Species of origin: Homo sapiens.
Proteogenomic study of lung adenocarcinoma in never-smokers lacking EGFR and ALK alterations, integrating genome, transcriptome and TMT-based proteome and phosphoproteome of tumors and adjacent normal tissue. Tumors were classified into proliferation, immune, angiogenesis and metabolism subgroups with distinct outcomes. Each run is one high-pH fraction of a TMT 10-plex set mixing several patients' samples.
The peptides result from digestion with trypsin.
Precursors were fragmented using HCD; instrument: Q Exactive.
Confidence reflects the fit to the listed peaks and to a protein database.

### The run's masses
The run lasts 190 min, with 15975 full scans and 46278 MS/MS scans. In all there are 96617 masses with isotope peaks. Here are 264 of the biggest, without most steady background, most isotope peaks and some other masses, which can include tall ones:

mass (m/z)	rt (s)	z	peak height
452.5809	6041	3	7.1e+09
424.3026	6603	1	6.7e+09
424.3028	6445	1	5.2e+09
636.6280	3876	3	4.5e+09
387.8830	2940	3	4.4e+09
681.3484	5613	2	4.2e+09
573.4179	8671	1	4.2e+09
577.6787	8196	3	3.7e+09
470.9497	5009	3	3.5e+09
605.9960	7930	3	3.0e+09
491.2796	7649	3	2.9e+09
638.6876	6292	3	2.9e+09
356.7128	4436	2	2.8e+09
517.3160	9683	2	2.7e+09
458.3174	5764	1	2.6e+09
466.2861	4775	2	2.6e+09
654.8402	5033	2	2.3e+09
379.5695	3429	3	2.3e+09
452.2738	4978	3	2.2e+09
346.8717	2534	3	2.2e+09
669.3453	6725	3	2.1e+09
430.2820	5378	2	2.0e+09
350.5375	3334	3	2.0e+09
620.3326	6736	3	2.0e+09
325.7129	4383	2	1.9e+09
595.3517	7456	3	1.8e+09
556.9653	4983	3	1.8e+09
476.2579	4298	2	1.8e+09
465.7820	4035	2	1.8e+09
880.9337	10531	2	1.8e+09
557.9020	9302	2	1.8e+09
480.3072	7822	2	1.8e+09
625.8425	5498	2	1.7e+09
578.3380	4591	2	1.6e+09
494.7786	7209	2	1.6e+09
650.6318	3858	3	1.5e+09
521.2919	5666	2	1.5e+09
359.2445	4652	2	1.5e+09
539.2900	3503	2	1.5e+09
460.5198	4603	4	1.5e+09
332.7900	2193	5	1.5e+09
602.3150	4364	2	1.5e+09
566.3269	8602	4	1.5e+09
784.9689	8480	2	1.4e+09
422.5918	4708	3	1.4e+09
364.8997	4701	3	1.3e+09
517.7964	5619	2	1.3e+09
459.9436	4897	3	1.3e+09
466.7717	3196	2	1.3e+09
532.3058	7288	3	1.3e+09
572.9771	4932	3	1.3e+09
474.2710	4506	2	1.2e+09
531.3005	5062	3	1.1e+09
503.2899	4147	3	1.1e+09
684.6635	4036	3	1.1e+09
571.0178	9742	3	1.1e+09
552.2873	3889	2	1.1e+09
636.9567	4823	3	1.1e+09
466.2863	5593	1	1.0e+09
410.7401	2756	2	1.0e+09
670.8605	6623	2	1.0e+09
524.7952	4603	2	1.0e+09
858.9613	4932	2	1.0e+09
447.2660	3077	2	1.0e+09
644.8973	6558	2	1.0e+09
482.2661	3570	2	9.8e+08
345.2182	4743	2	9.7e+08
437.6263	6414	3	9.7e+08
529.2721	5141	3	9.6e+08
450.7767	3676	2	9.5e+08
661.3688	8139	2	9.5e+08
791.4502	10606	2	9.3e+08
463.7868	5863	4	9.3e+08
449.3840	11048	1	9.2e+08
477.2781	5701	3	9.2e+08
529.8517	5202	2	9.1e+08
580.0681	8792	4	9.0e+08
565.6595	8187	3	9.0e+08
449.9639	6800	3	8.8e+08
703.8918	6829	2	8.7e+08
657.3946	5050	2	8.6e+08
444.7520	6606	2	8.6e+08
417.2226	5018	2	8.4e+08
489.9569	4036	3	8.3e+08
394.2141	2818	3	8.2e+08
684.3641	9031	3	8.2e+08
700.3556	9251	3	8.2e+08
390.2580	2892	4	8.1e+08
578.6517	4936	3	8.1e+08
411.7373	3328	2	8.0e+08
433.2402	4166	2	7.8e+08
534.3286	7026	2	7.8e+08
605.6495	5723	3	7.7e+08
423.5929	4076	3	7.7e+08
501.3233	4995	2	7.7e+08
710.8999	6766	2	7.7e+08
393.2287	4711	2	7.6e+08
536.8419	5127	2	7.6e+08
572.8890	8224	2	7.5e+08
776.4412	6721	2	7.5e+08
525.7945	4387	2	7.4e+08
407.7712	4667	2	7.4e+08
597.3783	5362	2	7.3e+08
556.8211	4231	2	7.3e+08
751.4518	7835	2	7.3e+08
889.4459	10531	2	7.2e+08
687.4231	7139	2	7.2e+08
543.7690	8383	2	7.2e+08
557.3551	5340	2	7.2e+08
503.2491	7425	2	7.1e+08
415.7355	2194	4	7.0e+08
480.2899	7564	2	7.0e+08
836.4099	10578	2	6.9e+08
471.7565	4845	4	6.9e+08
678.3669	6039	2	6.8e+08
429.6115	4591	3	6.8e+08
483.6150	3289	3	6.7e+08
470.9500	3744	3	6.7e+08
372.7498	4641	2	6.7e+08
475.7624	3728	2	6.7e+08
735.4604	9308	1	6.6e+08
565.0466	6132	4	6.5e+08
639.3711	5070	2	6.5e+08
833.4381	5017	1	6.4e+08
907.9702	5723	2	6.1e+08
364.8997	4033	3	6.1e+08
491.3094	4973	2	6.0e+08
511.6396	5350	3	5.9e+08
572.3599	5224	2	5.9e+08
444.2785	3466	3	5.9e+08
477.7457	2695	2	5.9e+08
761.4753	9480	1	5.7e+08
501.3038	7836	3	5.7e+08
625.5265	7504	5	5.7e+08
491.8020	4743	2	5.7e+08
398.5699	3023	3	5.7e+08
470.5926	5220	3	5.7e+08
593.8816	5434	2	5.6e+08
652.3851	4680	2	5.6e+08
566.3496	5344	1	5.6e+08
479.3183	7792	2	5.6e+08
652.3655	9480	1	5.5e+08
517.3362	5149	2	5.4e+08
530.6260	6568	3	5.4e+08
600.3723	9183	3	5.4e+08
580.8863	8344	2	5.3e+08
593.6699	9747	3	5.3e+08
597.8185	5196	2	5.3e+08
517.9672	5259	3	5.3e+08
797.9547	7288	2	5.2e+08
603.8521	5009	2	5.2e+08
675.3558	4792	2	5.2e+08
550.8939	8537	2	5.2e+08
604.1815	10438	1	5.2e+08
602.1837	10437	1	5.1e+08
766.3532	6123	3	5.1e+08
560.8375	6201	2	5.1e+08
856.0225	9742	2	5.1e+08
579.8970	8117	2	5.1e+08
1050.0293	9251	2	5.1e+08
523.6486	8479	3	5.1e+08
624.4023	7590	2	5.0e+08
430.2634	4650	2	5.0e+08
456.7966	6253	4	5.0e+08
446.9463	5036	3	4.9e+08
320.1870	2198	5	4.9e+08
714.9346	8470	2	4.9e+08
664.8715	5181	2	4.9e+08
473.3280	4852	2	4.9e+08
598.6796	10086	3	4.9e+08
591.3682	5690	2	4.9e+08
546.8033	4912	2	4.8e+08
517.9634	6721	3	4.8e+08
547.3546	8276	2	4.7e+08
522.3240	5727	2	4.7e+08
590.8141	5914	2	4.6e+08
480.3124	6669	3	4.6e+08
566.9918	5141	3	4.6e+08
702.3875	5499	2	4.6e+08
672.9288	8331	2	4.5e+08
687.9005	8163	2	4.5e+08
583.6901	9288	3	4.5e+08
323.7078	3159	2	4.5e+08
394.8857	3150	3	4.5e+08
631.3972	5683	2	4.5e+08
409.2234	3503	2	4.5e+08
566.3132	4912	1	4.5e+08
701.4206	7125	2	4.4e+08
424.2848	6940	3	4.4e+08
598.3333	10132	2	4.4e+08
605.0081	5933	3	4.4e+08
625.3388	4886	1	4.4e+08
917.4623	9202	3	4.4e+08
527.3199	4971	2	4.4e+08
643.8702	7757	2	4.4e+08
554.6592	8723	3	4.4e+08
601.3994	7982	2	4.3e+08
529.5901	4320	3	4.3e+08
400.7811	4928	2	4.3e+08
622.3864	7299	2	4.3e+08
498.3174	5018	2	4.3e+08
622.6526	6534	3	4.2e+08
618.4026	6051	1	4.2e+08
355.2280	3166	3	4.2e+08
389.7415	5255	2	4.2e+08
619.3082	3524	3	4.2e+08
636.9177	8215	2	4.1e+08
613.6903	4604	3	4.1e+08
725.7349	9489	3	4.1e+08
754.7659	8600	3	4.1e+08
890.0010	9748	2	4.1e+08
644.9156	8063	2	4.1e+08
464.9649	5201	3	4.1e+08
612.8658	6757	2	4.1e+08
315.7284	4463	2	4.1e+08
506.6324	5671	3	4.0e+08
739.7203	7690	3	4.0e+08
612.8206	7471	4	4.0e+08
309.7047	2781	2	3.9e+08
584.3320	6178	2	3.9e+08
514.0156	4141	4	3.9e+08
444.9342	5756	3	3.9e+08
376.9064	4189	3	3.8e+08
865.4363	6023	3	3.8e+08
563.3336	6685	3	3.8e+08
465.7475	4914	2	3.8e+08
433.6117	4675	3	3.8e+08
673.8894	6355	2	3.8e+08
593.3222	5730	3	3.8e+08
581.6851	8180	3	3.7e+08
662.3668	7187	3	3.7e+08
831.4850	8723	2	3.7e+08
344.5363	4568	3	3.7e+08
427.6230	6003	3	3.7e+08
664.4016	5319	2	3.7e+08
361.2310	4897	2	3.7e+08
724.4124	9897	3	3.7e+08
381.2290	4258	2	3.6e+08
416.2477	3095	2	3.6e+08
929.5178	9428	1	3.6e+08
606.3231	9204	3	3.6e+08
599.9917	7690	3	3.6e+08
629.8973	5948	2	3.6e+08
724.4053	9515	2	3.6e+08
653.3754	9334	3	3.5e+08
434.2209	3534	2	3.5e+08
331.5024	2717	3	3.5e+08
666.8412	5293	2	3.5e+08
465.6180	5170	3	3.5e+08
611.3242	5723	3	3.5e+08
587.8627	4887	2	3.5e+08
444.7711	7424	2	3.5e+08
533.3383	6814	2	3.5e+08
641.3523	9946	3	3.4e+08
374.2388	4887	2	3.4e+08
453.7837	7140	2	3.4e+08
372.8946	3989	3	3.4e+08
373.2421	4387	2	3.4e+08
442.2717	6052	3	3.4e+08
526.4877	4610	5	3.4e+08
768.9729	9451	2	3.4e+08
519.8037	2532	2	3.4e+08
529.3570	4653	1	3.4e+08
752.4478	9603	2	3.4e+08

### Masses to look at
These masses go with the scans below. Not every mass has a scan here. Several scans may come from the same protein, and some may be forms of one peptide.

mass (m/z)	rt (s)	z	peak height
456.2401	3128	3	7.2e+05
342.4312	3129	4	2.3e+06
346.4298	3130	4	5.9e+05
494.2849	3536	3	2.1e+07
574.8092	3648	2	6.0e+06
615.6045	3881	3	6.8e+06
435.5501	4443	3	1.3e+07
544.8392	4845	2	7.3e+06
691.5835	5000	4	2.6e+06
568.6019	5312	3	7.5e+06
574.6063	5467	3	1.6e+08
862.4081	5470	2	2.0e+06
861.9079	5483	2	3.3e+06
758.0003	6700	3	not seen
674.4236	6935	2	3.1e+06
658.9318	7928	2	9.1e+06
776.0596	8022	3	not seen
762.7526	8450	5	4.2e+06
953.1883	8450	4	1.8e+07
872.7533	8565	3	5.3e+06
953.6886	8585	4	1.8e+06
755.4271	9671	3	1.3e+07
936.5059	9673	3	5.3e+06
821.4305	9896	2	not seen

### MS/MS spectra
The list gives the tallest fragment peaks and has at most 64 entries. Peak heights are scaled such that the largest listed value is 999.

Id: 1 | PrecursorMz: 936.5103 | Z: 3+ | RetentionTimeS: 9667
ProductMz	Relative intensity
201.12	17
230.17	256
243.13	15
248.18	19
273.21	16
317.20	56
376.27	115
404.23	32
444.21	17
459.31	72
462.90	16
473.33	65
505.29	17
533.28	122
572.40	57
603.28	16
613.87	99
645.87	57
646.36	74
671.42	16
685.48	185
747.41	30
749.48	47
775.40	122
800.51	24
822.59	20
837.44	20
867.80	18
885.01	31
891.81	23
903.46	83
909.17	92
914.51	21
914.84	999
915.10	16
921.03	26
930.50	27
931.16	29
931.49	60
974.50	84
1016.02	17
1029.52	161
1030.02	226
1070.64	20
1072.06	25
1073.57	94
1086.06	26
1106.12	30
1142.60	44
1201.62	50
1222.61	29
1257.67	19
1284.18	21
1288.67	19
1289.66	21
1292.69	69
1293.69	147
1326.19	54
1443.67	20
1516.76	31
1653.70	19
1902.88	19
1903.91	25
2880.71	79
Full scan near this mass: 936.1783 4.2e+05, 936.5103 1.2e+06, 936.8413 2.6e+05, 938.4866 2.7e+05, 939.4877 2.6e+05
Hits:
1. [TMT6plex]-SSEIEQAVQSLDRNGVDLLM[Oxidation]K[TMT6plex] at M+1, very strong, 99%
Protein: Actin-related protein 2/3 complex subunit 5-like protein (ARPC5L, Q9BPX5)
Ions assigned: 914.84 = p-CH4SO+++, 230.17 = cleaved tag, 1030.02 = b17++ isotope, 685.48 = y4-CH4SO+, 1029.52 = b17++, 533.28 = b3+, 775.40 = b5+, 376.27 = y1+, 613.87 = y9-CH4SO++, 1073.57 = b8+, 974.50 = b7+, 903.46 = b6+, 646.36 = b4+, 459.31 = y2-CH4SO+, 572.40 = y3-CH4SO+, 645.87 = y9++, 317.20 = b1+, 1201.62 = b9+, 749.48 = y4+, 1142.60 = b19++, 404.23 = b2+, 1516.76 = b12+, 747.41 = a5+, 930.50 = p-NH3+++, 1086.06 = b18++, 1072.06 = y17-H2O++, 800.51 = y5-CH4SO+, 1289.66 = b10+ isotope, 1070.64 = y8-CH4SO+, 1288.67 = b10+, 505.29 = a3+, 444.21 = internal QSLD

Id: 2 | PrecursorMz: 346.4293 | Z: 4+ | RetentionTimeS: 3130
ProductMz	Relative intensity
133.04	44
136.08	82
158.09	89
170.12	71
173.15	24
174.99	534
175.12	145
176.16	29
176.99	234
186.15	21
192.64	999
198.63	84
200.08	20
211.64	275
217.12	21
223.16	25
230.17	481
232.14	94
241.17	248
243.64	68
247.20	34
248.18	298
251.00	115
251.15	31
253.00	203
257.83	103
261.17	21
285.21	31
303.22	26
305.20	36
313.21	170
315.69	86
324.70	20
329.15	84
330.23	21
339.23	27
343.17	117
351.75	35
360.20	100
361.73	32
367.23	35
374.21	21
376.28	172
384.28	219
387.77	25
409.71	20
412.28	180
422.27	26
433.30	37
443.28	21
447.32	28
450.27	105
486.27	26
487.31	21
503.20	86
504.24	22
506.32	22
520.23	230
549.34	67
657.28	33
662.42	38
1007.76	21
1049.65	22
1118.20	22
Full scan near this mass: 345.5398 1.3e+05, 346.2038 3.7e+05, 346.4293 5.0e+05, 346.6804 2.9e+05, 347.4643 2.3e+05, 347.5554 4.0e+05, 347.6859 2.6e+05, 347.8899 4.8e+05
Hits:
1. [TMT6plex]-M[Oxidation]HVLHC[Carbamidomethyl]QGR, very strong, 99%
Protein: Complement component C7 (C7, P10643)
Ions assigned: 230.17 = cleaved tag, 520.23 = y4+, 175.12 = y1+, 343.17 = y3-NH3+, 450.27 = b2-CH4SO+, 360.20 = y3+, 232.14 = y2+, 158.09 = y1-NH3+, 503.20 = y4-NH3+, 329.15 = y5++, 549.34 = b3-CH4SO+, 133.04 = imm. C(cam), 662.42 = b4-CH4SO+, 657.28 = y5+, 486.27 = a2+

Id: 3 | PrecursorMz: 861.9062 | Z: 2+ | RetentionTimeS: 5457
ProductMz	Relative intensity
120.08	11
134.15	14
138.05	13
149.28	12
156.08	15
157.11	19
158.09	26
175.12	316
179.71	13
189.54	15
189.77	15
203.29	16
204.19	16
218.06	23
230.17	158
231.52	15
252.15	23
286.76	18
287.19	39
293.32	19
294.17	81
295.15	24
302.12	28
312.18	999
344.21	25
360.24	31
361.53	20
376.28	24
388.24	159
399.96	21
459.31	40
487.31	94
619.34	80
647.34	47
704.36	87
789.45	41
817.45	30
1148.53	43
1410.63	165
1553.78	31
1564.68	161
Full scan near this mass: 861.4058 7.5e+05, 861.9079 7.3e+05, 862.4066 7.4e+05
Hits:
1. [TMT6plex]-GTVC[Carbamidomethyl]GLC[Carbamidomethyl]GNFDHR at M+1, very strong, 99%
Protein: Mucin-2 (MUC2, Q02817)
Ions assigned: 312.18 = y2+, 175.12 = y1+, 1410.63 = b11+, 388.24 = b2+, 230.17 = cleaved tag, 487.31 = b3+, 704.36 = b5+, 294.17 = y2-H2O+, 619.34 = a4+, 647.34 = b4+, 1148.53 = b9+, 789.45 = a6+, 459.31 = a3+, 287.19 = b1+, 360.24 = a2+, 817.45 = b6+, 158.09 = y1-NH3+, 295.15 = y2-NH3+, 218.06 = internal C[Carbamidomethyl]G, 157.11 = y1-H2O+, 120.08 = imm. F

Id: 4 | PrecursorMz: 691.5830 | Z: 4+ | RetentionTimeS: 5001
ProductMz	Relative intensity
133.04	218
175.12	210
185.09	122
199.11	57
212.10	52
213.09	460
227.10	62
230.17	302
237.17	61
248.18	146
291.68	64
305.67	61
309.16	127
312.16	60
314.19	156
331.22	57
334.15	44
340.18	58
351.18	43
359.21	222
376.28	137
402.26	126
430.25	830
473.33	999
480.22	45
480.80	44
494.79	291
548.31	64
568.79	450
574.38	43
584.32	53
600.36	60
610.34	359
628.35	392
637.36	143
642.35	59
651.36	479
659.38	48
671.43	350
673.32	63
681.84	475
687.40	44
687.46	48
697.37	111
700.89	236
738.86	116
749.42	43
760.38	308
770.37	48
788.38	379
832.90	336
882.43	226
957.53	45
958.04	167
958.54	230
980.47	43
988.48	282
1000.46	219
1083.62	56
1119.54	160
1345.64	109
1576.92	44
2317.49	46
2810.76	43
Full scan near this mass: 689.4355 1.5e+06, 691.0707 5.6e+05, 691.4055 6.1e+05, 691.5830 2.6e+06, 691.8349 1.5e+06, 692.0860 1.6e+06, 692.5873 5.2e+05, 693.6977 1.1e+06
Hits:
1. [TMT6plex]-EAPTC[Carbamidomethyl]PDVSTNPEPC[Carbamidomethyl]SLNPHRR, very strong, 99%
Protein: Mucin-2 (MUC2, Q02817)
Ions assigned: 430.25 = b2+, 681.84 = y11++, 213.09 = internal PD, 568.79 = y9++, 628.35 = b4+, 788.38 = b5+, 610.34 = b4-H2O+, 832.90 = y14++, 760.38 = a5+, 230.17 = cleaved tag, 988.48 = y17++, 882.43 = y15++, 359.21 = b1+, 1000.46 = b7+, 133.04 = imm. C(cam), 175.12 = y1+, 1119.54 = y9-NH3+, 402.26 = a2+, 185.09 = internal PD-CO, 738.86 = y12++, 1345.64 = y11-NH3+, 548.31 = y4-NH3+, 673.32 = y11-NH3++, 227.10 = internal PE, 312.16 = internal PDV, 600.36 = a4+, 199.11 = internal PT, 331.22 = y2+, 212.10 = internal NP, 770.37 = b5-H2O+

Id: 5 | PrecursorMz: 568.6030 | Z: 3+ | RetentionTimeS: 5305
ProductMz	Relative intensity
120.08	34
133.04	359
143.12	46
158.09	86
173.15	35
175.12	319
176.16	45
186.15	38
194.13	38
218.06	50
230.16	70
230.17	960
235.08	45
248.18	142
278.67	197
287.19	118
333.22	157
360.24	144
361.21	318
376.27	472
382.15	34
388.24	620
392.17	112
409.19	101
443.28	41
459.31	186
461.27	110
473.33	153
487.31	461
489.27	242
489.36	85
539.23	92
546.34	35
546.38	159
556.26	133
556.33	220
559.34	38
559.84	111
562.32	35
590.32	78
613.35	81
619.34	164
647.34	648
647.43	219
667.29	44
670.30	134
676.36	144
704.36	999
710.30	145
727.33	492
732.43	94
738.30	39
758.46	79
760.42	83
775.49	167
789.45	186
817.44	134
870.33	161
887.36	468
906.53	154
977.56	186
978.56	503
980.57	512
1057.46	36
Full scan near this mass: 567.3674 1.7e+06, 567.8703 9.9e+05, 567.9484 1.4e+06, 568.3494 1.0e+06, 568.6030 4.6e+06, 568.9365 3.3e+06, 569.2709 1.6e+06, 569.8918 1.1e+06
Hits:
1. [TMT6plex]-GTVC[Carbamidomethyl]GLC[Carbamidomethyl]GNFD[Dehydrated]HR, strong, 90%
Protein: Mucin-2 (MUC2, Q02817)
Ions assigned: 704.36 = b5+, 230.17 = cleaved tag, 647.34 = b4+, 388.24 = b2+, 727.33 = y6+, 887.36 = y7+, 487.31 = b3+, 133.04 = imm. C(cam), 175.12 = y1+, 459.31 = a3+, 789.45 = a6+, 619.34 = a4+, 870.33 = y7-NH3+, 710.30 = y6-NH3+, 676.36 = a5+, 360.24 = a2+, 817.44 = b6+, 670.30 = y5+, 556.26 = y4+, 287.19 = b1+, 392.17 = y3-NH3+, 409.19 = y3+, 539.23 = y4-NH3+, 158.09 = y1-NH3+, 218.06 = internal C[Carbamidomethyl]G, 235.08 = internal D[Dehydrated]H, 1057.46 = y9+, 382.15 = internal FD[Dehydrated]H, 120.08 = imm. F

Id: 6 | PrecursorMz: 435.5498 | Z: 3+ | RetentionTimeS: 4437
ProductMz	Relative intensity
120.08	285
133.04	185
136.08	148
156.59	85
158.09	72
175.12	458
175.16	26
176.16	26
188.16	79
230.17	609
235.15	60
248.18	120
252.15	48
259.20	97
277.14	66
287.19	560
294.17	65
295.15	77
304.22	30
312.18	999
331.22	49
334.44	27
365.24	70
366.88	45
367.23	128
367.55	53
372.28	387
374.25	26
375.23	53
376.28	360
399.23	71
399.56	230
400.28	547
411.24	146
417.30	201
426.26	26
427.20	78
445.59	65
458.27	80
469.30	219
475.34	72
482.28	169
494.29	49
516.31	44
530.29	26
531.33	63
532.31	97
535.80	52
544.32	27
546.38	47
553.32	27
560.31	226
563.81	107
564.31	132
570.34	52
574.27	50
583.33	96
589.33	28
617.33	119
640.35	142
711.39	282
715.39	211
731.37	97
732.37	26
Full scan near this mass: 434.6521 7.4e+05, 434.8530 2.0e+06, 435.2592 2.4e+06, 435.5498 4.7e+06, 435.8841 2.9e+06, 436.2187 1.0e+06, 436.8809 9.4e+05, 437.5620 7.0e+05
Hits:
1. [TMT6plex]-GLC[Carbamidomethyl]GNFDHR, very strong, 99%
Protein: Mucin-2 (MUC2, Q02817)
Ions assigned: 312.18 = y2+, 230.17 = cleaved tag, 287.19 = b1+, 400.28 = b2+, 175.12 = y1+, 372.28 = a2+, 120.08 = imm. F, 560.31 = b3+, 133.04 = imm. C(cam), 617.33 = b4+, 731.37 = b5+, 259.20 = a1+, 532.31 = a3+, 156.59 = y2++, 427.20 = y3+, 295.15 = y2-NH3+, 158.09 = y1-NH3+, 294.17 = y2-H2O+, 574.27 = y4+, 589.33 = a4+

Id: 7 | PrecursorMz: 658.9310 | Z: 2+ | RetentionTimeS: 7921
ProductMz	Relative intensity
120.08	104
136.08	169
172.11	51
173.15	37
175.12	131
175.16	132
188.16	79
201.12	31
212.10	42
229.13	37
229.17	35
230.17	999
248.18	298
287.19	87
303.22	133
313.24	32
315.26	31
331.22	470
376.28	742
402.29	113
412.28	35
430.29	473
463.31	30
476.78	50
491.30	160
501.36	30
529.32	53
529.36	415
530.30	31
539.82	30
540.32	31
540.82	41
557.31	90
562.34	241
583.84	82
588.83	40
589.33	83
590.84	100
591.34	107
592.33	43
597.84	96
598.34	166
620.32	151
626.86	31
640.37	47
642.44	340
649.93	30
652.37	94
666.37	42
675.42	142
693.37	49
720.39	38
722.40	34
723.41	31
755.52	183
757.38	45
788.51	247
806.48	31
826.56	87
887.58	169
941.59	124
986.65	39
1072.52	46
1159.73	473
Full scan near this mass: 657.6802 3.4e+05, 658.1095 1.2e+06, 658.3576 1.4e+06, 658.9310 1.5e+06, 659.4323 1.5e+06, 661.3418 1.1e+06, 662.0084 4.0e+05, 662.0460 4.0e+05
Hits:
1. [TMT6plex]-TVVLLADK[TMT6plex], very strong, 99%
Protein: Mucin-2 (MUC2, Q02817)
Ions assigned: 230.17 = cleaved tag, 376.28 = y1+, 430.29 = b2+, 331.22 = b1+, 529.36 = b3+, 642.44 = b4+, 788.51 = y5+, 562.34 = y3+, 755.52 = b5+, 887.58 = y6+, 491.30 = y2+, 675.42 = y4+, 303.22 = a1+, 941.59 = b7+, 402.29 = a2+, 826.56 = b6+, 986.65 = y7+, 412.28 = b2-H2O+, 501.36 = a3+, 649.93 = p-H2O++

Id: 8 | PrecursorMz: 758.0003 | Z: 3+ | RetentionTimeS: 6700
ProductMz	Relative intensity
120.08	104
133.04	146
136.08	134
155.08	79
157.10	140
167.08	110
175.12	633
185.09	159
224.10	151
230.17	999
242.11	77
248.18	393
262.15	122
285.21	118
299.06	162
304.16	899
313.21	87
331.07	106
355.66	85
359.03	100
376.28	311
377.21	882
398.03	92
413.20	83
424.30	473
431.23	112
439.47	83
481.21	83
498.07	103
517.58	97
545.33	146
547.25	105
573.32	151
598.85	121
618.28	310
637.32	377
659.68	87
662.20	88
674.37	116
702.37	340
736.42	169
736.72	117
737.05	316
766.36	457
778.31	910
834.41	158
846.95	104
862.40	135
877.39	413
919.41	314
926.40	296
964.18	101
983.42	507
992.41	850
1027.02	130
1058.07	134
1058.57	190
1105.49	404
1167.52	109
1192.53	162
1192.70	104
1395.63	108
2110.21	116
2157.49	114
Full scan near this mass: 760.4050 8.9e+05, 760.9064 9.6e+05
Hits:
1. [TMT6plex]-M[Oxidation]PYEC[Carbamidomethyl]GPSLDVC[Carbamidomethyl]AQDER, very strong, 99%
Protein: Complement component C7 (C7, P10643)
Ions assigned: 230.17 = cleaved tag, 778.31 = y6+, 304.16 = y2+, 377.21 = b1+, 992.41 = y8+, 175.12 = y1+, 983.42 = b6+, 766.36 = b4+, 877.39 = y7+, 1105.49 = y9+, 637.32 = b3+, 702.37 = b4-CH4SO+, 919.41 = b6-CH4SO+, 618.28 = y5+, 926.40 = b5+, 1192.53 = y10+, 185.09 = internal PS, 224.10 = internal GPS-H2O, 573.32 = b3-CH4SO+, 133.04 = imm. C(cam), 157.10 = internal PS-CO, 862.40 = b5-CH4SO+, 136.08 = imm. Y, 167.08 = internal PS-H2O, 1395.63 = b10+, 547.25 = y4+, 413.20 = internal PSLD, 155.08 = internal GP, 242.11 = internal GPS

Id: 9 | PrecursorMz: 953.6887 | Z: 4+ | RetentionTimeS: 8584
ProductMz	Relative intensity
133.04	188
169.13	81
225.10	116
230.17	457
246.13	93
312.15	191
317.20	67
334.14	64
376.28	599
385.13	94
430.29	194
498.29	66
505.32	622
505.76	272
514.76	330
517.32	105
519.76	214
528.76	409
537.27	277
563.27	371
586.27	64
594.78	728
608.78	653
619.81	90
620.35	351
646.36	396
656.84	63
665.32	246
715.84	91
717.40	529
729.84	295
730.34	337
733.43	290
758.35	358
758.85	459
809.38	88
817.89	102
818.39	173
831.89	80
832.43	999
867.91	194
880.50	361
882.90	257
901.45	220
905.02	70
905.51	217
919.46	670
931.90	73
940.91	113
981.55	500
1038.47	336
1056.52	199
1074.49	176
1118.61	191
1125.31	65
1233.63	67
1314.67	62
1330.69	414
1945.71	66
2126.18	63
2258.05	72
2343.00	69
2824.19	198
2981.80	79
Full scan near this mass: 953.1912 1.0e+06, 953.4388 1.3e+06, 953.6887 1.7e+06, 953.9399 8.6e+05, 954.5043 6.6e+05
Hits:
1. [TMT6plex]-SLSEADSHC[Carbamidomethyl]LEGFAPVDGC[Carbamidomethyl]GC[Carbamidomethyl]PDHTFLDEK[TMT6plex] at M+3, very strong, 99%
Protein: Mucin-2 (MUC2, Q02817)
Ions assigned: 832.43 = b6+, 919.46 = b7+, 608.78 = b9++, 505.32 = y2+, 376.28 = y1+, 717.40 = b5+, 981.55 = y6+, 758.85 = b12++ isotope, 230.17 = cleaved tag, 1330.69 = y9+, 528.76 = b8++, 646.36 = b4+, 880.50 = y5+, 758.35 = b12++, 620.35 = y3+, 730.34 = b11++ isotope, 1038.47 = y16++, 729.84 = b11++, 733.43 = y4+, 882.90 = y13++, 665.32 = b10++, 901.45 = b7-H2O+, 519.76 = b8-H2O++, 1056.52 = b8+, 430.29 = b2+, 1118.61 = y7+, 312.15 = internal PVD, 133.04 = imm. C(cam), 225.10 = internal SH, 517.32 = b3+, 385.13 = internal SHC[Carbamidomethyl], 831.89 = b13++, 931.90 = y14-NH3++, 317.20 = b1+, 1233.63 = y8+, 334.14 = internal EGF, 656.84 = y9-H2O++

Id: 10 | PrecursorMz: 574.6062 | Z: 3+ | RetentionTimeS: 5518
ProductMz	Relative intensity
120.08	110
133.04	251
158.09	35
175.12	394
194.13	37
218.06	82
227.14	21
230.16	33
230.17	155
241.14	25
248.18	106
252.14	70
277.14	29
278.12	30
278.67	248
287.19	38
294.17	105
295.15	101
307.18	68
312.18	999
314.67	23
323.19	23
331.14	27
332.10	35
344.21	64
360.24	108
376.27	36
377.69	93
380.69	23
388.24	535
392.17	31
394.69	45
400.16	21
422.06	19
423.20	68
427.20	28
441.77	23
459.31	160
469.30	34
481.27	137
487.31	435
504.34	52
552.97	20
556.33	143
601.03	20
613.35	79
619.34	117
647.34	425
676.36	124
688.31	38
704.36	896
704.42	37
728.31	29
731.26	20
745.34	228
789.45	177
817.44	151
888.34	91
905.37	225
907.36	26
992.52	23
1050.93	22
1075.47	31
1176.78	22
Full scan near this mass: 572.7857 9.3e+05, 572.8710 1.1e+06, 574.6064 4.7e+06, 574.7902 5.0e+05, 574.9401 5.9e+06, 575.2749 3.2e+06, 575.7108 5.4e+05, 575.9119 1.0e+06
Compared with scan 5, the neutral mass is about 18.01 Da heavier. Shared peaks include that scan's b1+, b2+, b3+, b4+, b5+, b6+ and y1+. Moved by the same mass: scan 5's y3+ to 427.20, y5+ to 688.31, y6+ to 745.34, y7+ to 905.37, y9+ to 1075.47.
Hits:
1. [TMT6plex]-GTVC[Carbamidomethyl]GLC[Carbamidomethyl]GNFDHR, very strong, 99%
Protein: Mucin-2 (MUC2, Q02817)
Ions assigned: 312.18 = y2+, 704.36 = b5+, 388.24 = b2+, 487.31 = b3+, 647.34 = b4+, 175.12 = y1+, 133.04 = imm. C(cam), 745.34 = y6+, 905.37 = y7+, 789.45 = a6+, 459.31 = a3+, 230.17 = cleaved tag, 817.44 = b6+, 676.36 = a5+, 619.34 = a4+, 120.08 = imm. F, 360.24 = a2+, 294.17 = y2-H2O+, 295.15 = y2-NH3+, 888.34 = y7-NH3+, 218.06 = internal C[Carbamidomethyl]G, 688.31 = y5+, 287.19 = b1+, 158.09 = y1-NH3+, 332.10 = internal C[Carbamidomethyl]GN, 469.30 = b3-H2O+, 1075.47 = y9+, 728.31 = y6-NH3+, 427.20 = y3+, 331.14 = internal C[Carbamidomethyl]GL, 400.16 = internal FDH

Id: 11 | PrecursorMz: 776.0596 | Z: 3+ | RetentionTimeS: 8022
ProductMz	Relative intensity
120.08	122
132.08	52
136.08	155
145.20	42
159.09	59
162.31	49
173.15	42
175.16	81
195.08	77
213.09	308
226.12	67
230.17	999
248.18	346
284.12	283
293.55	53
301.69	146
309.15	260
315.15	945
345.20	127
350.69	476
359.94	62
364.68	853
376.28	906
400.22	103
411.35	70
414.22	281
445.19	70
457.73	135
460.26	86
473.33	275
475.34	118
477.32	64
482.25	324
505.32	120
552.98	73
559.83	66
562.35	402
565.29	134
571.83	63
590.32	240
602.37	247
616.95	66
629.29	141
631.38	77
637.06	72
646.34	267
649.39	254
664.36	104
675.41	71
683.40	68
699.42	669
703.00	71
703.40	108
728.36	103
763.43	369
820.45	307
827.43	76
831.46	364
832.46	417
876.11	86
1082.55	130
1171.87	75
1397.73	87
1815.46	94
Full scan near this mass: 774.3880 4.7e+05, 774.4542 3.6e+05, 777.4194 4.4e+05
Hits:
1. [TMT6plex]-DHM[Oxidation]VVSSELDFGNSWK[TMT6plex] at M+1, very strong, 99%
Protein: Mucin-2 (MUC2, Q02817)
Ions assigned: 230.17 = cleaved tag, 315.15 = b3++, 376.28 = y1+, 364.68 = b4++, 562.35 = y2+, 763.43 = y4+, 482.25 = b2+, 820.45 = y5+, 414.22 = b5++, 649.39 = y3+, 629.29 = b3+, 457.73 = b6++, 565.29 = b3-CH4SO+, 1082.55 = y7+, 345.20 = b1+, 120.08 = imm. F, 664.36 = b4-CH4SO+, 728.36 = b4+, 631.38 = y3-H2O+, 827.43 = b5+, 445.19 = internal SELD, 159.09 = imm. W

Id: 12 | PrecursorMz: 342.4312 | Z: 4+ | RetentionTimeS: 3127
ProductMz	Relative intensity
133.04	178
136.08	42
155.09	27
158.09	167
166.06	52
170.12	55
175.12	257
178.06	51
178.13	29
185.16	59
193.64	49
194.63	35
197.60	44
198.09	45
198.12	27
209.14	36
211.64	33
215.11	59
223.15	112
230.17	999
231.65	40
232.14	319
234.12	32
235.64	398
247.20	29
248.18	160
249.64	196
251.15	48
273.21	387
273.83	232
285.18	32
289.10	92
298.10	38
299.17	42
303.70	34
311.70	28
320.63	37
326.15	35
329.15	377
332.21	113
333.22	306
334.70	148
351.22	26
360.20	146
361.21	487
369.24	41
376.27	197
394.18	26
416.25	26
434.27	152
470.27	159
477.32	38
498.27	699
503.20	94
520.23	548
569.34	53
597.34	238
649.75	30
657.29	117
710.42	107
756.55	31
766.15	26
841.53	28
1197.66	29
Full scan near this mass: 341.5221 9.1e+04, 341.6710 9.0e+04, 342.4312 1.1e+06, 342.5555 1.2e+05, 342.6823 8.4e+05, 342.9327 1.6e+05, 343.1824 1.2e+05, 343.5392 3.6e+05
Against scan 2, this peptide measures about 15.99 Da lighter. Recurring here: scan 2's y1+, y2+, y3+, y4+, y5+ and y5++.
Hits:
1. [TMT6plex]-MHVLHC[Carbamidomethyl]QGR, very strong, 99%
Protein: Complement component C7 (C7, P10643)
Ions assigned: 230.17 = cleaved tag, 498.27 = b2+, 520.23 = y4+, 361.21 = b1+, 329.15 = y5++, 232.14 = y2+, 333.22 = a1+, 175.12 = y1+, 597.34 = b3+, 249.64 = b2++, 133.04 = imm. C(cam), 158.09 = y1-NH3+, 470.27 = a2+, 360.20 = y3+, 657.29 = y5+, 223.15 = internal LH-CO, 710.42 = b4+, 503.20 = y4-NH3+, 289.10 = internal C[Carbamidomethyl]Q, 215.11 = y2-NH3+, 569.34 = a3+, 251.15 = internal LH, 299.17 = b3++, 298.10 = internal HC[Carbamidomethyl], 320.63 = y5-NH3++

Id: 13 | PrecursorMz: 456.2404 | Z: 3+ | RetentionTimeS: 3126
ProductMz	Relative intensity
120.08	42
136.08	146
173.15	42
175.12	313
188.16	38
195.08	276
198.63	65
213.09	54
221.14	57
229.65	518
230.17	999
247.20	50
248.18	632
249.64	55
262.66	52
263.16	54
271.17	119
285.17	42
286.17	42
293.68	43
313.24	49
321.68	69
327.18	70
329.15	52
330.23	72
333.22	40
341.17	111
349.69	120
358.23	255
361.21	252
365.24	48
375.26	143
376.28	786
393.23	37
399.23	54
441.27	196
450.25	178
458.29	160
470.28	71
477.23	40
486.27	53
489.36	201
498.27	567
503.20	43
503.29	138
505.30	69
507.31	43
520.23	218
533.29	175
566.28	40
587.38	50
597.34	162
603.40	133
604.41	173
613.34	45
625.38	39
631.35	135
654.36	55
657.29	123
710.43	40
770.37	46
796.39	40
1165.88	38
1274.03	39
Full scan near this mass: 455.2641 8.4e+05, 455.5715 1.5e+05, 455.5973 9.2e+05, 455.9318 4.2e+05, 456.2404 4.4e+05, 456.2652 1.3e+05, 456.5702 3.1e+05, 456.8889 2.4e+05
Same neutral mass as scan 12, in a different charge state and at about the same time. The peaks in common include that scan's b2+, b2++, b3+, b4+, y1+, y4+, y5+ and y5++.
Hits:
1. [TMT6plex]-MHVLHC[Carbamidomethyl]QGR, very strong, 99%
Protein: Complement component C7 (C7, P10643)
Ions assigned: 230.17 = cleaved tag, 498.27 = b2+, 175.12 = y1+, 361.21 = b1+, 520.23 = y4+, 597.34 = b3+, 657.29 = y5+, 470.28 = a2+, 249.64 = b2++, 329.15 = y5++, 770.37 = y6+, 503.20 = y4-NH3+, 710.43 = b4+, 333.22 = a1+

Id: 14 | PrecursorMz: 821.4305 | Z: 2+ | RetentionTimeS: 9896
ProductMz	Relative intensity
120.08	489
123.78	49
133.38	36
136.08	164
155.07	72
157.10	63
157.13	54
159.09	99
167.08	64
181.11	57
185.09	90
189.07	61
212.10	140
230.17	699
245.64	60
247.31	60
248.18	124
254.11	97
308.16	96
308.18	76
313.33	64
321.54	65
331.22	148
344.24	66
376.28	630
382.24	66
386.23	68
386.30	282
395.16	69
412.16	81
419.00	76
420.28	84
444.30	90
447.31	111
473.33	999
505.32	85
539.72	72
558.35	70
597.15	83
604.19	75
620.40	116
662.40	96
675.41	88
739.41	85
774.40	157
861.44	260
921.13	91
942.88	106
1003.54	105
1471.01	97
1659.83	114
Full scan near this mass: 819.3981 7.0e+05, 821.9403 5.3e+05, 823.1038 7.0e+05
Hits: unknown

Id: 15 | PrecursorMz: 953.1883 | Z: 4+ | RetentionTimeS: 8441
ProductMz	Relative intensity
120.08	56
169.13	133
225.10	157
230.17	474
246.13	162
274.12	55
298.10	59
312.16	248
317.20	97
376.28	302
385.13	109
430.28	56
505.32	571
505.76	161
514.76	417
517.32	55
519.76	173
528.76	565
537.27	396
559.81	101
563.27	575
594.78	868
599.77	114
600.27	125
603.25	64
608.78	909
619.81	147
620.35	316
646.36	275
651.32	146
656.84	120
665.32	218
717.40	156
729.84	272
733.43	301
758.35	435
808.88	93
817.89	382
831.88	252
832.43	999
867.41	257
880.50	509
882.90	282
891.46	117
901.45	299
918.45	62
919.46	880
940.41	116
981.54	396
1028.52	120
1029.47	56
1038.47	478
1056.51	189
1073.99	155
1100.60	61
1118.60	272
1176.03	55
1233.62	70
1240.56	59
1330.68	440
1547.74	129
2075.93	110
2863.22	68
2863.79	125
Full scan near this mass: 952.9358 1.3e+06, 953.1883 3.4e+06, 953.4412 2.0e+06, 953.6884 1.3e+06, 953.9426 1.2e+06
Hits:
1. [TMT6plex]-SLSEADSHC[Carbamidomethyl]LEGFAPVDGC[Carbamidomethyl]GC[Carbamidomethyl]PDHTFLDEK[TMT6plex] at M+1, very strong, 99%
Protein: Mucin-2 (MUC2, Q02817)
Ions assigned: 832.43 = b6+, 608.78 = b9++, 919.46 = b7+, 505.32 = y2+, 528.76 = b8++, 880.50 = y5+, 1038.47 = y16++, 230.17 = cleaved tag, 1330.68 = y9+, 758.35 = b12++, 981.54 = y6+, 620.35 = y3+, 376.28 = y1+, 733.43 = y4+, 901.45 = b7-H2O+, 882.90 = y13++, 646.36 = b4+, 729.84 = b11++, 1118.60 = y7+, 867.41 = b14++, 831.88 = b13++, 312.16 = internal PVD, 665.32 = b10++, 1056.51 = b8+, 519.76 = b8-H2O++, 246.13 = internal C[Carbamidomethyl]L-CO, 225.10 = internal SH, 717.40 = b5+, 1073.99 = y17++, 1547.74 = y11+, 1028.52 = a8+, 656.84 = y9-H2O++, 891.46 = a7+, 940.41 = y14++, 599.77 = b9-H2O++, 2075.93 = y16+, 385.13 = internal SHC[Carbamidomethyl], 559.81 = y7++, 317.20 = b1+, 1100.60 = y7-H2O+, 1240.56 = y20++, 298.10 = internal HC[Carbamidomethyl], 430.28 = b2+, 1029.47 = y16-H2O++, 120.08 = imm. F, 1176.03 = y19++, 274.12 = internal C[Carbamidomethyl]L, 517.32 = b3+

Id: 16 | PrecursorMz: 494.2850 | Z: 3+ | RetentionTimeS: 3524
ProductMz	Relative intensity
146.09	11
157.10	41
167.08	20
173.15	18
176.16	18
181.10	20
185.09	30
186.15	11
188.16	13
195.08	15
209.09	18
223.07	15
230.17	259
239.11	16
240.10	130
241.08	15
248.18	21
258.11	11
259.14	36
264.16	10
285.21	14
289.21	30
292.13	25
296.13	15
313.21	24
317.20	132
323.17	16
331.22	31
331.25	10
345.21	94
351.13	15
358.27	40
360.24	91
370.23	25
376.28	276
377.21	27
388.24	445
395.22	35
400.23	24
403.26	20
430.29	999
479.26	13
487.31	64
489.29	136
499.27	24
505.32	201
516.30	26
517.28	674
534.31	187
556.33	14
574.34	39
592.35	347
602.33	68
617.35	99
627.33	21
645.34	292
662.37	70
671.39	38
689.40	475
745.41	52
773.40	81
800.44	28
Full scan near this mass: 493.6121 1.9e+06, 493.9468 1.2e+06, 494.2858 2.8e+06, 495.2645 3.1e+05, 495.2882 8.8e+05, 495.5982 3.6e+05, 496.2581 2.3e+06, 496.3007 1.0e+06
Hits:
1. [TMT6plex]-TVGM[Oxidation]ANREK[TMT6plex] at M+1, very strong, 98%
Protein: Intermembrane lipid transfer protein VPS13D (VPS13D, Q5THJ4)
Ions assigned: 430.29 = b2+, 388.24 = y4++, 376.28 = y1+, 230.17 = cleaved tag, 505.32 = y2+, 487.31 = b3+, 358.27 = y1-H2O+, 331.22 = b1+, 479.26 = b7-H2O++

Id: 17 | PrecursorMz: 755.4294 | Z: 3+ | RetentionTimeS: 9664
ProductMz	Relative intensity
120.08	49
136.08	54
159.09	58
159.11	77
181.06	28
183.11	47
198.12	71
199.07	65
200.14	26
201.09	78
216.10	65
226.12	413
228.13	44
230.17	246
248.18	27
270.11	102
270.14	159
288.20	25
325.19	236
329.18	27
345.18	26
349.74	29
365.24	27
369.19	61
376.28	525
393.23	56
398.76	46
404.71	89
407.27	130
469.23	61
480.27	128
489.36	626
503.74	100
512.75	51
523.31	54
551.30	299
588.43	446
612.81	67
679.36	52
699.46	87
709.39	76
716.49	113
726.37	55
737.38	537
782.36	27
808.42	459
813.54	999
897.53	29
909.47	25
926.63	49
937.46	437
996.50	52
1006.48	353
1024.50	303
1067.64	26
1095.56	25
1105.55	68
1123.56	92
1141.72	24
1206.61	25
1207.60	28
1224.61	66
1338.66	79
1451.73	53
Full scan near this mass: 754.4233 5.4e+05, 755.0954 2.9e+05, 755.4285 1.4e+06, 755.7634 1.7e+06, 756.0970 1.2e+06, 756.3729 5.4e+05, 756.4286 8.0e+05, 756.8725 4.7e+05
Hits:
1. [TMT6plex]-YSAWAESVTNLPQVIK[TMT6plex], very strong, 99%
Protein: Complement component C7 (C7, P10643)
Ions assigned: 813.54 = y5+, 489.36 = y2+, 737.38 = b4+, 376.28 = y1+, 808.42 = b5+, 588.43 = y3+, 937.46 = b6+, 226.12 = internal PQ, 1006.48 = b7-H2O+, 1024.50 = b7+, 551.30 = b3+, 230.17 = cleaved tag, 325.19 = internal NLP, 407.27 = y5++, 480.27 = b2+, 716.49 = y4+, 1123.56 = b8+, 699.46 = y4-NH3+, 1338.66 = b10+, 201.09 = internal AE, 709.39 = a4+, 198.12 = internal PQ-CO, 1105.55 = b8-H2O+, 1224.61 = b9+, 216.10 = internal TN, 159.09 = imm. W, 393.23 = b1+, 136.08 = imm. Y, 523.31 = a3+, 1451.73 = b11+, 996.50 = a7+, 926.63 = y6+, 398.76 = y5-NH3++, 228.13 = internal NL, 1207.60 = b9-H2O+ isotope, 365.24 = a1+, 329.18 = internal TNL, 200.14 = internal NL-CO, 1095.56 = a8+, 909.47 = a6+, 1206.61 = b9-H2O+, 1141.72 = y8+

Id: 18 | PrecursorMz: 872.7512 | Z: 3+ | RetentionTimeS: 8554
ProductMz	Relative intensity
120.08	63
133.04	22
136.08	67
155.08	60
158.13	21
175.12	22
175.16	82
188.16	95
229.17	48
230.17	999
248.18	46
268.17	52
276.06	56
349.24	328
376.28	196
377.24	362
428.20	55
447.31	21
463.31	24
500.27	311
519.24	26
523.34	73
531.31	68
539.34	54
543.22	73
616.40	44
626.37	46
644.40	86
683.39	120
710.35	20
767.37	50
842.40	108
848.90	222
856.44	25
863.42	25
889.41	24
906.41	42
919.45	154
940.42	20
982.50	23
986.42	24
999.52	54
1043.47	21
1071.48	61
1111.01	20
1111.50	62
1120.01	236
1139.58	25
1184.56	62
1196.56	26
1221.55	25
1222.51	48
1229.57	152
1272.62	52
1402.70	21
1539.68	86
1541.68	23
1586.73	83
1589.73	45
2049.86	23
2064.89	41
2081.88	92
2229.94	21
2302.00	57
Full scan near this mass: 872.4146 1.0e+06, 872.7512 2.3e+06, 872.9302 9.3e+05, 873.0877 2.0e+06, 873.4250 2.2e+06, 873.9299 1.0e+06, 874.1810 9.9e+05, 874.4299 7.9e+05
Hits:
1. [TMT6plex]-FPGLC[Carbamidomethyl]DYNFASDC[Carbamidomethyl]RGSYK[TMT6plex] at M+1, very strong, 99%
Protein: Mucin-2 (MUC2, Q02817)
Ions assigned: 230.17 = cleaved tag, 377.24 = b1+, 349.24 = a1+, 500.27 = y6++, 1120.01 = y17++, 848.90 = y12++, 376.28 = y1+, 919.45 = b6+, 683.39 = y4+, 644.40 = b4+, 543.22 = internal PGLC[Carbamidomethyl]D, 531.31 = b3+, 136.08 = imm. Y, 120.08 = imm. F, 1184.56 = y8-NH3+, 1111.50 = b17-H2O++, 1071.48 = y16++, 155.08 = internal PG, 276.06 = internal C[Carbamidomethyl]D, 428.20 = internal PGLC[Carbamidomethyl], 539.34 = y2+, 999.52 = y6+, 1272.62 = y9+, 268.17 = internal PGL, 767.37 = y11++, 626.37 = y3+, 616.40 = a4+, 906.41 = y13++, 1196.56 = b8+, 986.42 = y14++, 982.50 = y6-NH3+, 133.04 = imm. C(cam), 1111.01 = y17-H2O++, 710.35 = y10++

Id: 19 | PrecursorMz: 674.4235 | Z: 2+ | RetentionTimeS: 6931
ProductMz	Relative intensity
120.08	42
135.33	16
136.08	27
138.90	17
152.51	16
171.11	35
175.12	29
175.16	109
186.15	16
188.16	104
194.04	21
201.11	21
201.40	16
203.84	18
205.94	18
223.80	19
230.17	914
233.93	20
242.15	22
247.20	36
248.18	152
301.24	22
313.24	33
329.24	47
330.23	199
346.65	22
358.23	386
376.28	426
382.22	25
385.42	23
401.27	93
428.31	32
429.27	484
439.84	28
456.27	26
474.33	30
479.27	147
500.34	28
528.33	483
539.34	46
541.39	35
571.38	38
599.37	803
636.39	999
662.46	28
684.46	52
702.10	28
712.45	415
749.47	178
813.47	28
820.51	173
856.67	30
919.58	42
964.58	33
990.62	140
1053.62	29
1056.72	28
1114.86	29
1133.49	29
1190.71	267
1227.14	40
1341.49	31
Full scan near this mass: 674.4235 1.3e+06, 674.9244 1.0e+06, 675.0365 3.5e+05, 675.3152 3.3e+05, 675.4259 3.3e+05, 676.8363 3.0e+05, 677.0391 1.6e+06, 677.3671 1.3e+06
Hits:
1. [TMT6plex]-QAVALPYK[TMT6plex], very strong, 99%
Protein: Mucin-2 (MUC2, Q02817)
Ions assigned: 636.39 = y3+, 230.17 = cleaved tag, 599.37 = b4+, 429.27 = b2+, 528.33 = b3+, 376.28 = y1+, 712.45 = b5+, 358.23 = b1+, 330.23 = a1+, 749.47 = y4+, 820.51 = y5+, 990.62 = y7+, 401.27 = a2+, 684.46 = a5+, 539.34 = y2+, 919.58 = y6+, 571.38 = a4+, 171.11 = internal AV, 500.34 = a3+, 136.08 = imm. Y, 242.15 = internal AVA

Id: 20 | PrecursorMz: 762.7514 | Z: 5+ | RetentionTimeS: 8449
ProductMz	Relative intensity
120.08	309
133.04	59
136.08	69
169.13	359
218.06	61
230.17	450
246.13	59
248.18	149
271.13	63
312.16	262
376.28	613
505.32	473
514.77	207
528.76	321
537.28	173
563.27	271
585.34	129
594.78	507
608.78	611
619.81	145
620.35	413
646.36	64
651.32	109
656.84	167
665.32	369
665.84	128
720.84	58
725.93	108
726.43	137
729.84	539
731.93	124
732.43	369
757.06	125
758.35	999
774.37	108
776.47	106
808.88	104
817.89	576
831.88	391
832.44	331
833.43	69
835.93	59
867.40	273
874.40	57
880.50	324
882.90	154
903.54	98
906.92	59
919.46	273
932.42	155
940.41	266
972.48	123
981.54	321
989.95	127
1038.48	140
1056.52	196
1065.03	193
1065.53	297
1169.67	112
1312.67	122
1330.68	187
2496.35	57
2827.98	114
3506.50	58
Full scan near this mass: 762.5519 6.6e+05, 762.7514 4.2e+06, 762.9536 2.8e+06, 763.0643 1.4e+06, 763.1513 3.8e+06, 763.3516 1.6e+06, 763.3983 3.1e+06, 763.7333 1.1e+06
Hits:
1. [TMT6plex]-SLSEADSHC[Carbamidomethyl]LEGFAPVDGC[Carbamidomethyl]GC[Carbamidomethyl]PDHTFLDEK[TMT6plex] at M+1, very strong, 99%
Protein: Mucin-2 (MUC2, Q02817)
Ions assigned: 758.35 = b12++, 376.28 = y1+, 608.78 = b9++, 729.84 = b11++, 505.32 = y2+, 230.17 = cleaved tag, 620.35 = y3+, 831.88 = b13++, 665.32 = b10++, 880.50 = y5+, 981.54 = y6+, 528.76 = b8++, 120.08 = imm. F, 919.46 = b7+, 867.40 = b14++, 940.41 = y14++, 312.16 = internal PVD, 1056.52 = b8+, 1330.68 = y9+, 656.84 = y9-H2O++, 882.90 = y13++, 665.84 = y9++, 989.95 = y15++, 1312.67 = y9-H2O+, 774.37 = y11++, 646.36 = b4+, 218.06 = internal GC[Carbamidomethyl], 906.92 = b15-H2O++, 133.04 = imm. C(cam), 720.84 = b11-H2O++

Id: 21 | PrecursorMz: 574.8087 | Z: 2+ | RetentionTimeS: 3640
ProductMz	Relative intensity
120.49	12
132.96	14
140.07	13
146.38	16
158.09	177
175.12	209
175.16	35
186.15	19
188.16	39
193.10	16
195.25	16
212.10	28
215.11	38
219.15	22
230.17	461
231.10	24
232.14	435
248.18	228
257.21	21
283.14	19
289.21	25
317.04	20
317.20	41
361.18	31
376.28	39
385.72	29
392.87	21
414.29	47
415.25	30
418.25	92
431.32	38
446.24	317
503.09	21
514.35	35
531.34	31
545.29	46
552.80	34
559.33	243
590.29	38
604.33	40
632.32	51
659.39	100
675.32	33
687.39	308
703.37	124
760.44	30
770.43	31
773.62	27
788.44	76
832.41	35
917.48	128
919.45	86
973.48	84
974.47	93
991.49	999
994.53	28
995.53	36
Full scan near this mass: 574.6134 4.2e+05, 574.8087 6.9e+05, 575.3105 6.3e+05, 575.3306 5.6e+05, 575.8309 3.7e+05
Hits:
1. [TMT6plex]-SELQTEGR, very strong, 99%
Protein: Mucin-2 (MUC2, Q02817)
Ions assigned: 230.17 = cleaved tag, 232.14 = y2+, 446.24 = b2+, 687.39 = b4+, 559.33 = b3+, 175.12 = y1+, 158.09 = y1-NH3+, 917.48 = b6+, 703.37 = y6+, 659.39 = a4+, 418.25 = a2+, 788.44 = b5+, 317.20 = b1+, 215.11 = y2-NH3+, 590.29 = y5+, 832.41 = y7+, 361.18 = y3+, 531.34 = a3+, 770.43 = b5-H2O+, 760.44 = a5+, 289.21 = a1+, 231.10 = internal TE

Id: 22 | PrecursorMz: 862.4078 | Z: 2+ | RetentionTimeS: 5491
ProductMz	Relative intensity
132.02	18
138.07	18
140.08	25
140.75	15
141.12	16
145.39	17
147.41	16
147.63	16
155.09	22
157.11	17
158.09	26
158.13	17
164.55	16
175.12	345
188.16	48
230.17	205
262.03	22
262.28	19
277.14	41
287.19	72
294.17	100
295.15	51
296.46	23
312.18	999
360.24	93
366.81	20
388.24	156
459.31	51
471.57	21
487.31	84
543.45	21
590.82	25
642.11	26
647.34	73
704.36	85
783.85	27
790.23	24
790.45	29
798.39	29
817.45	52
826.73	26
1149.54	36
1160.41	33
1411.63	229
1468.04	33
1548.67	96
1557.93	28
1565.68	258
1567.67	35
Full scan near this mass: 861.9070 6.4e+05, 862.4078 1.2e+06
Hits:
1. [TMT6plex]-GTVC[Carbamidomethyl]GLC[Carbamidomethyl]GNFDHR at M+2, strong, 85%
2. [TMT6plex]-GTVC[Carbamidomethyl]GLC[Carbamidomethyl]GN[Deamidated]FDHR at M+1, very weak, 15%
The extra dalton could be deamidation or an isotope peak.
Protein: Mucin-2 (MUC2, Q02817)
Ions assigned (first sequence): 312.18 = y2+, 175.12 = y1+, 230.17 = cleaved tag, 388.24 = b2+, 294.17 = y2-H2O+, 360.24 = a2+, 704.36 = b5+, 487.31 = b3+, 647.34 = b4+, 287.19 = b1+, 817.45 = b6+, 295.15 = y2-NH3+, 459.31 = a3+, 158.09 = y1-NH3+, 157.11 = y1-H2O+

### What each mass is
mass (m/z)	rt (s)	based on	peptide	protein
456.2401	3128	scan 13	[TMT6plex]-MHVLHC[Carbamidomethyl]QGR	C7
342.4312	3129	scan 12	[TMT6plex]-MHVLHC[Carbamidomethyl]QGR	C7
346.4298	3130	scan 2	[TMT6plex]-M[Oxidation]HVLHC[Carbamidomethyl]QGR	C7
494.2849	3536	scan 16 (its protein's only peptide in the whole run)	[TMT6plex]-TVGM[Oxidation]ANREK[TMT6plex] at M+1	VPS13D (rests on one peptide)
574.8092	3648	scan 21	[TMT6plex]-SELQTEGR	MUC2
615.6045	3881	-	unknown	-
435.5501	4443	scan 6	[TMT6plex]-GLC[Carbamidomethyl]GNFDHR	MUC2
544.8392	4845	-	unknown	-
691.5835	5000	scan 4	[TMT6plex]-EAPTC[Carbamidomethyl]PDVSTNPEPC[Carbamidomethyl]SLNPHRR	MUC2
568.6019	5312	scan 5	[TMT6plex]-GTVC[Carbamidomethyl]GLC[Carbamidomethyl]GNFD[Dehydrated]HR	MUC2
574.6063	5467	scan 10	[TMT6plex]-GTVC[Carbamidomethyl]GLC[Carbamidomethyl]GNFDHR	MUC2
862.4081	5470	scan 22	[TMT6plex]-GTVC[Carbamidomethyl]GLC[Carbamidomethyl]GNFDHR at M+2	MUC2
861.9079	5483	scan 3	[TMT6plex]-GTVC[Carbamidomethyl]GLC[Carbamidomethyl]GNFDHR at M+1	MUC2
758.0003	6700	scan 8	[TMT6plex]-M[Oxidation]PYEC[Carbamidomethyl]GPSLDVC[Carbamidomethyl]AQDER	C7
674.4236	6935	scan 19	[TMT6plex]-QAVALPYK[TMT6plex]	MUC2
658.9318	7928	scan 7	[TMT6plex]-TVVLLADK[TMT6plex]	MUC2
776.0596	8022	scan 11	[TMT6plex]-DHM[Oxidation]VVSSELDFGNSWK[TMT6plex] at M+1	MUC2
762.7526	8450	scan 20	[TMT6plex]-SLSEADSHC[Carbamidomethyl]LEGFAPVDGC[Carbamidomethyl]GC[Carbamidomethyl]PDHTFLDEK[TMT6plex] at M+1	MUC2
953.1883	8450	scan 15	[TMT6plex]-SLSEADSHC[Carbamidomethyl]LEGFAPVDGC[Carbamidomethyl]GC[Carbamidomethyl]PDHTFLDEK[TMT6plex] at M+1	MUC2
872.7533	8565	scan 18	[TMT6plex]-FPGLC[Carbamidomethyl]DYNFASDC[Carbamidomethyl]RGSYK[TMT6plex] at M+1	MUC2
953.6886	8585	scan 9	[TMT6plex]-SLSEADSHC[Carbamidomethyl]LEGFAPVDGC[Carbamidomethyl]GC[Carbamidomethyl]PDHTFLDEK[TMT6plex] at M+3	MUC2
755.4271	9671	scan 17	[TMT6plex]-YSAWAESVTNLPQVIK[TMT6plex]	C7
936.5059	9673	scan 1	[TMT6plex]-SSEIEQAVQSLDRNGVDLLM[Oxidation]K[TMT6plex] at M+1	ARPC5L
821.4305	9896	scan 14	unknown	-

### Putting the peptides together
- Scans 2, 8, 12, 13 and 17: 3 peptides of Complement component C7 (C7, P10643). These scans cover residues 403-418, 717-733 and 745-753 of its 843 residues.
- Scans 3, 4, 5, 6, 7, 9, 10, 11, 15, 18, 19, 20, 21 and 22: 9 peptides of Mucin-2 (MUC2, Q02817). These scans cover residues 21-28, 55-72, 446-453, 680-709, 986-998, 1007-1044 and 4677-4684 of its 5289 residues.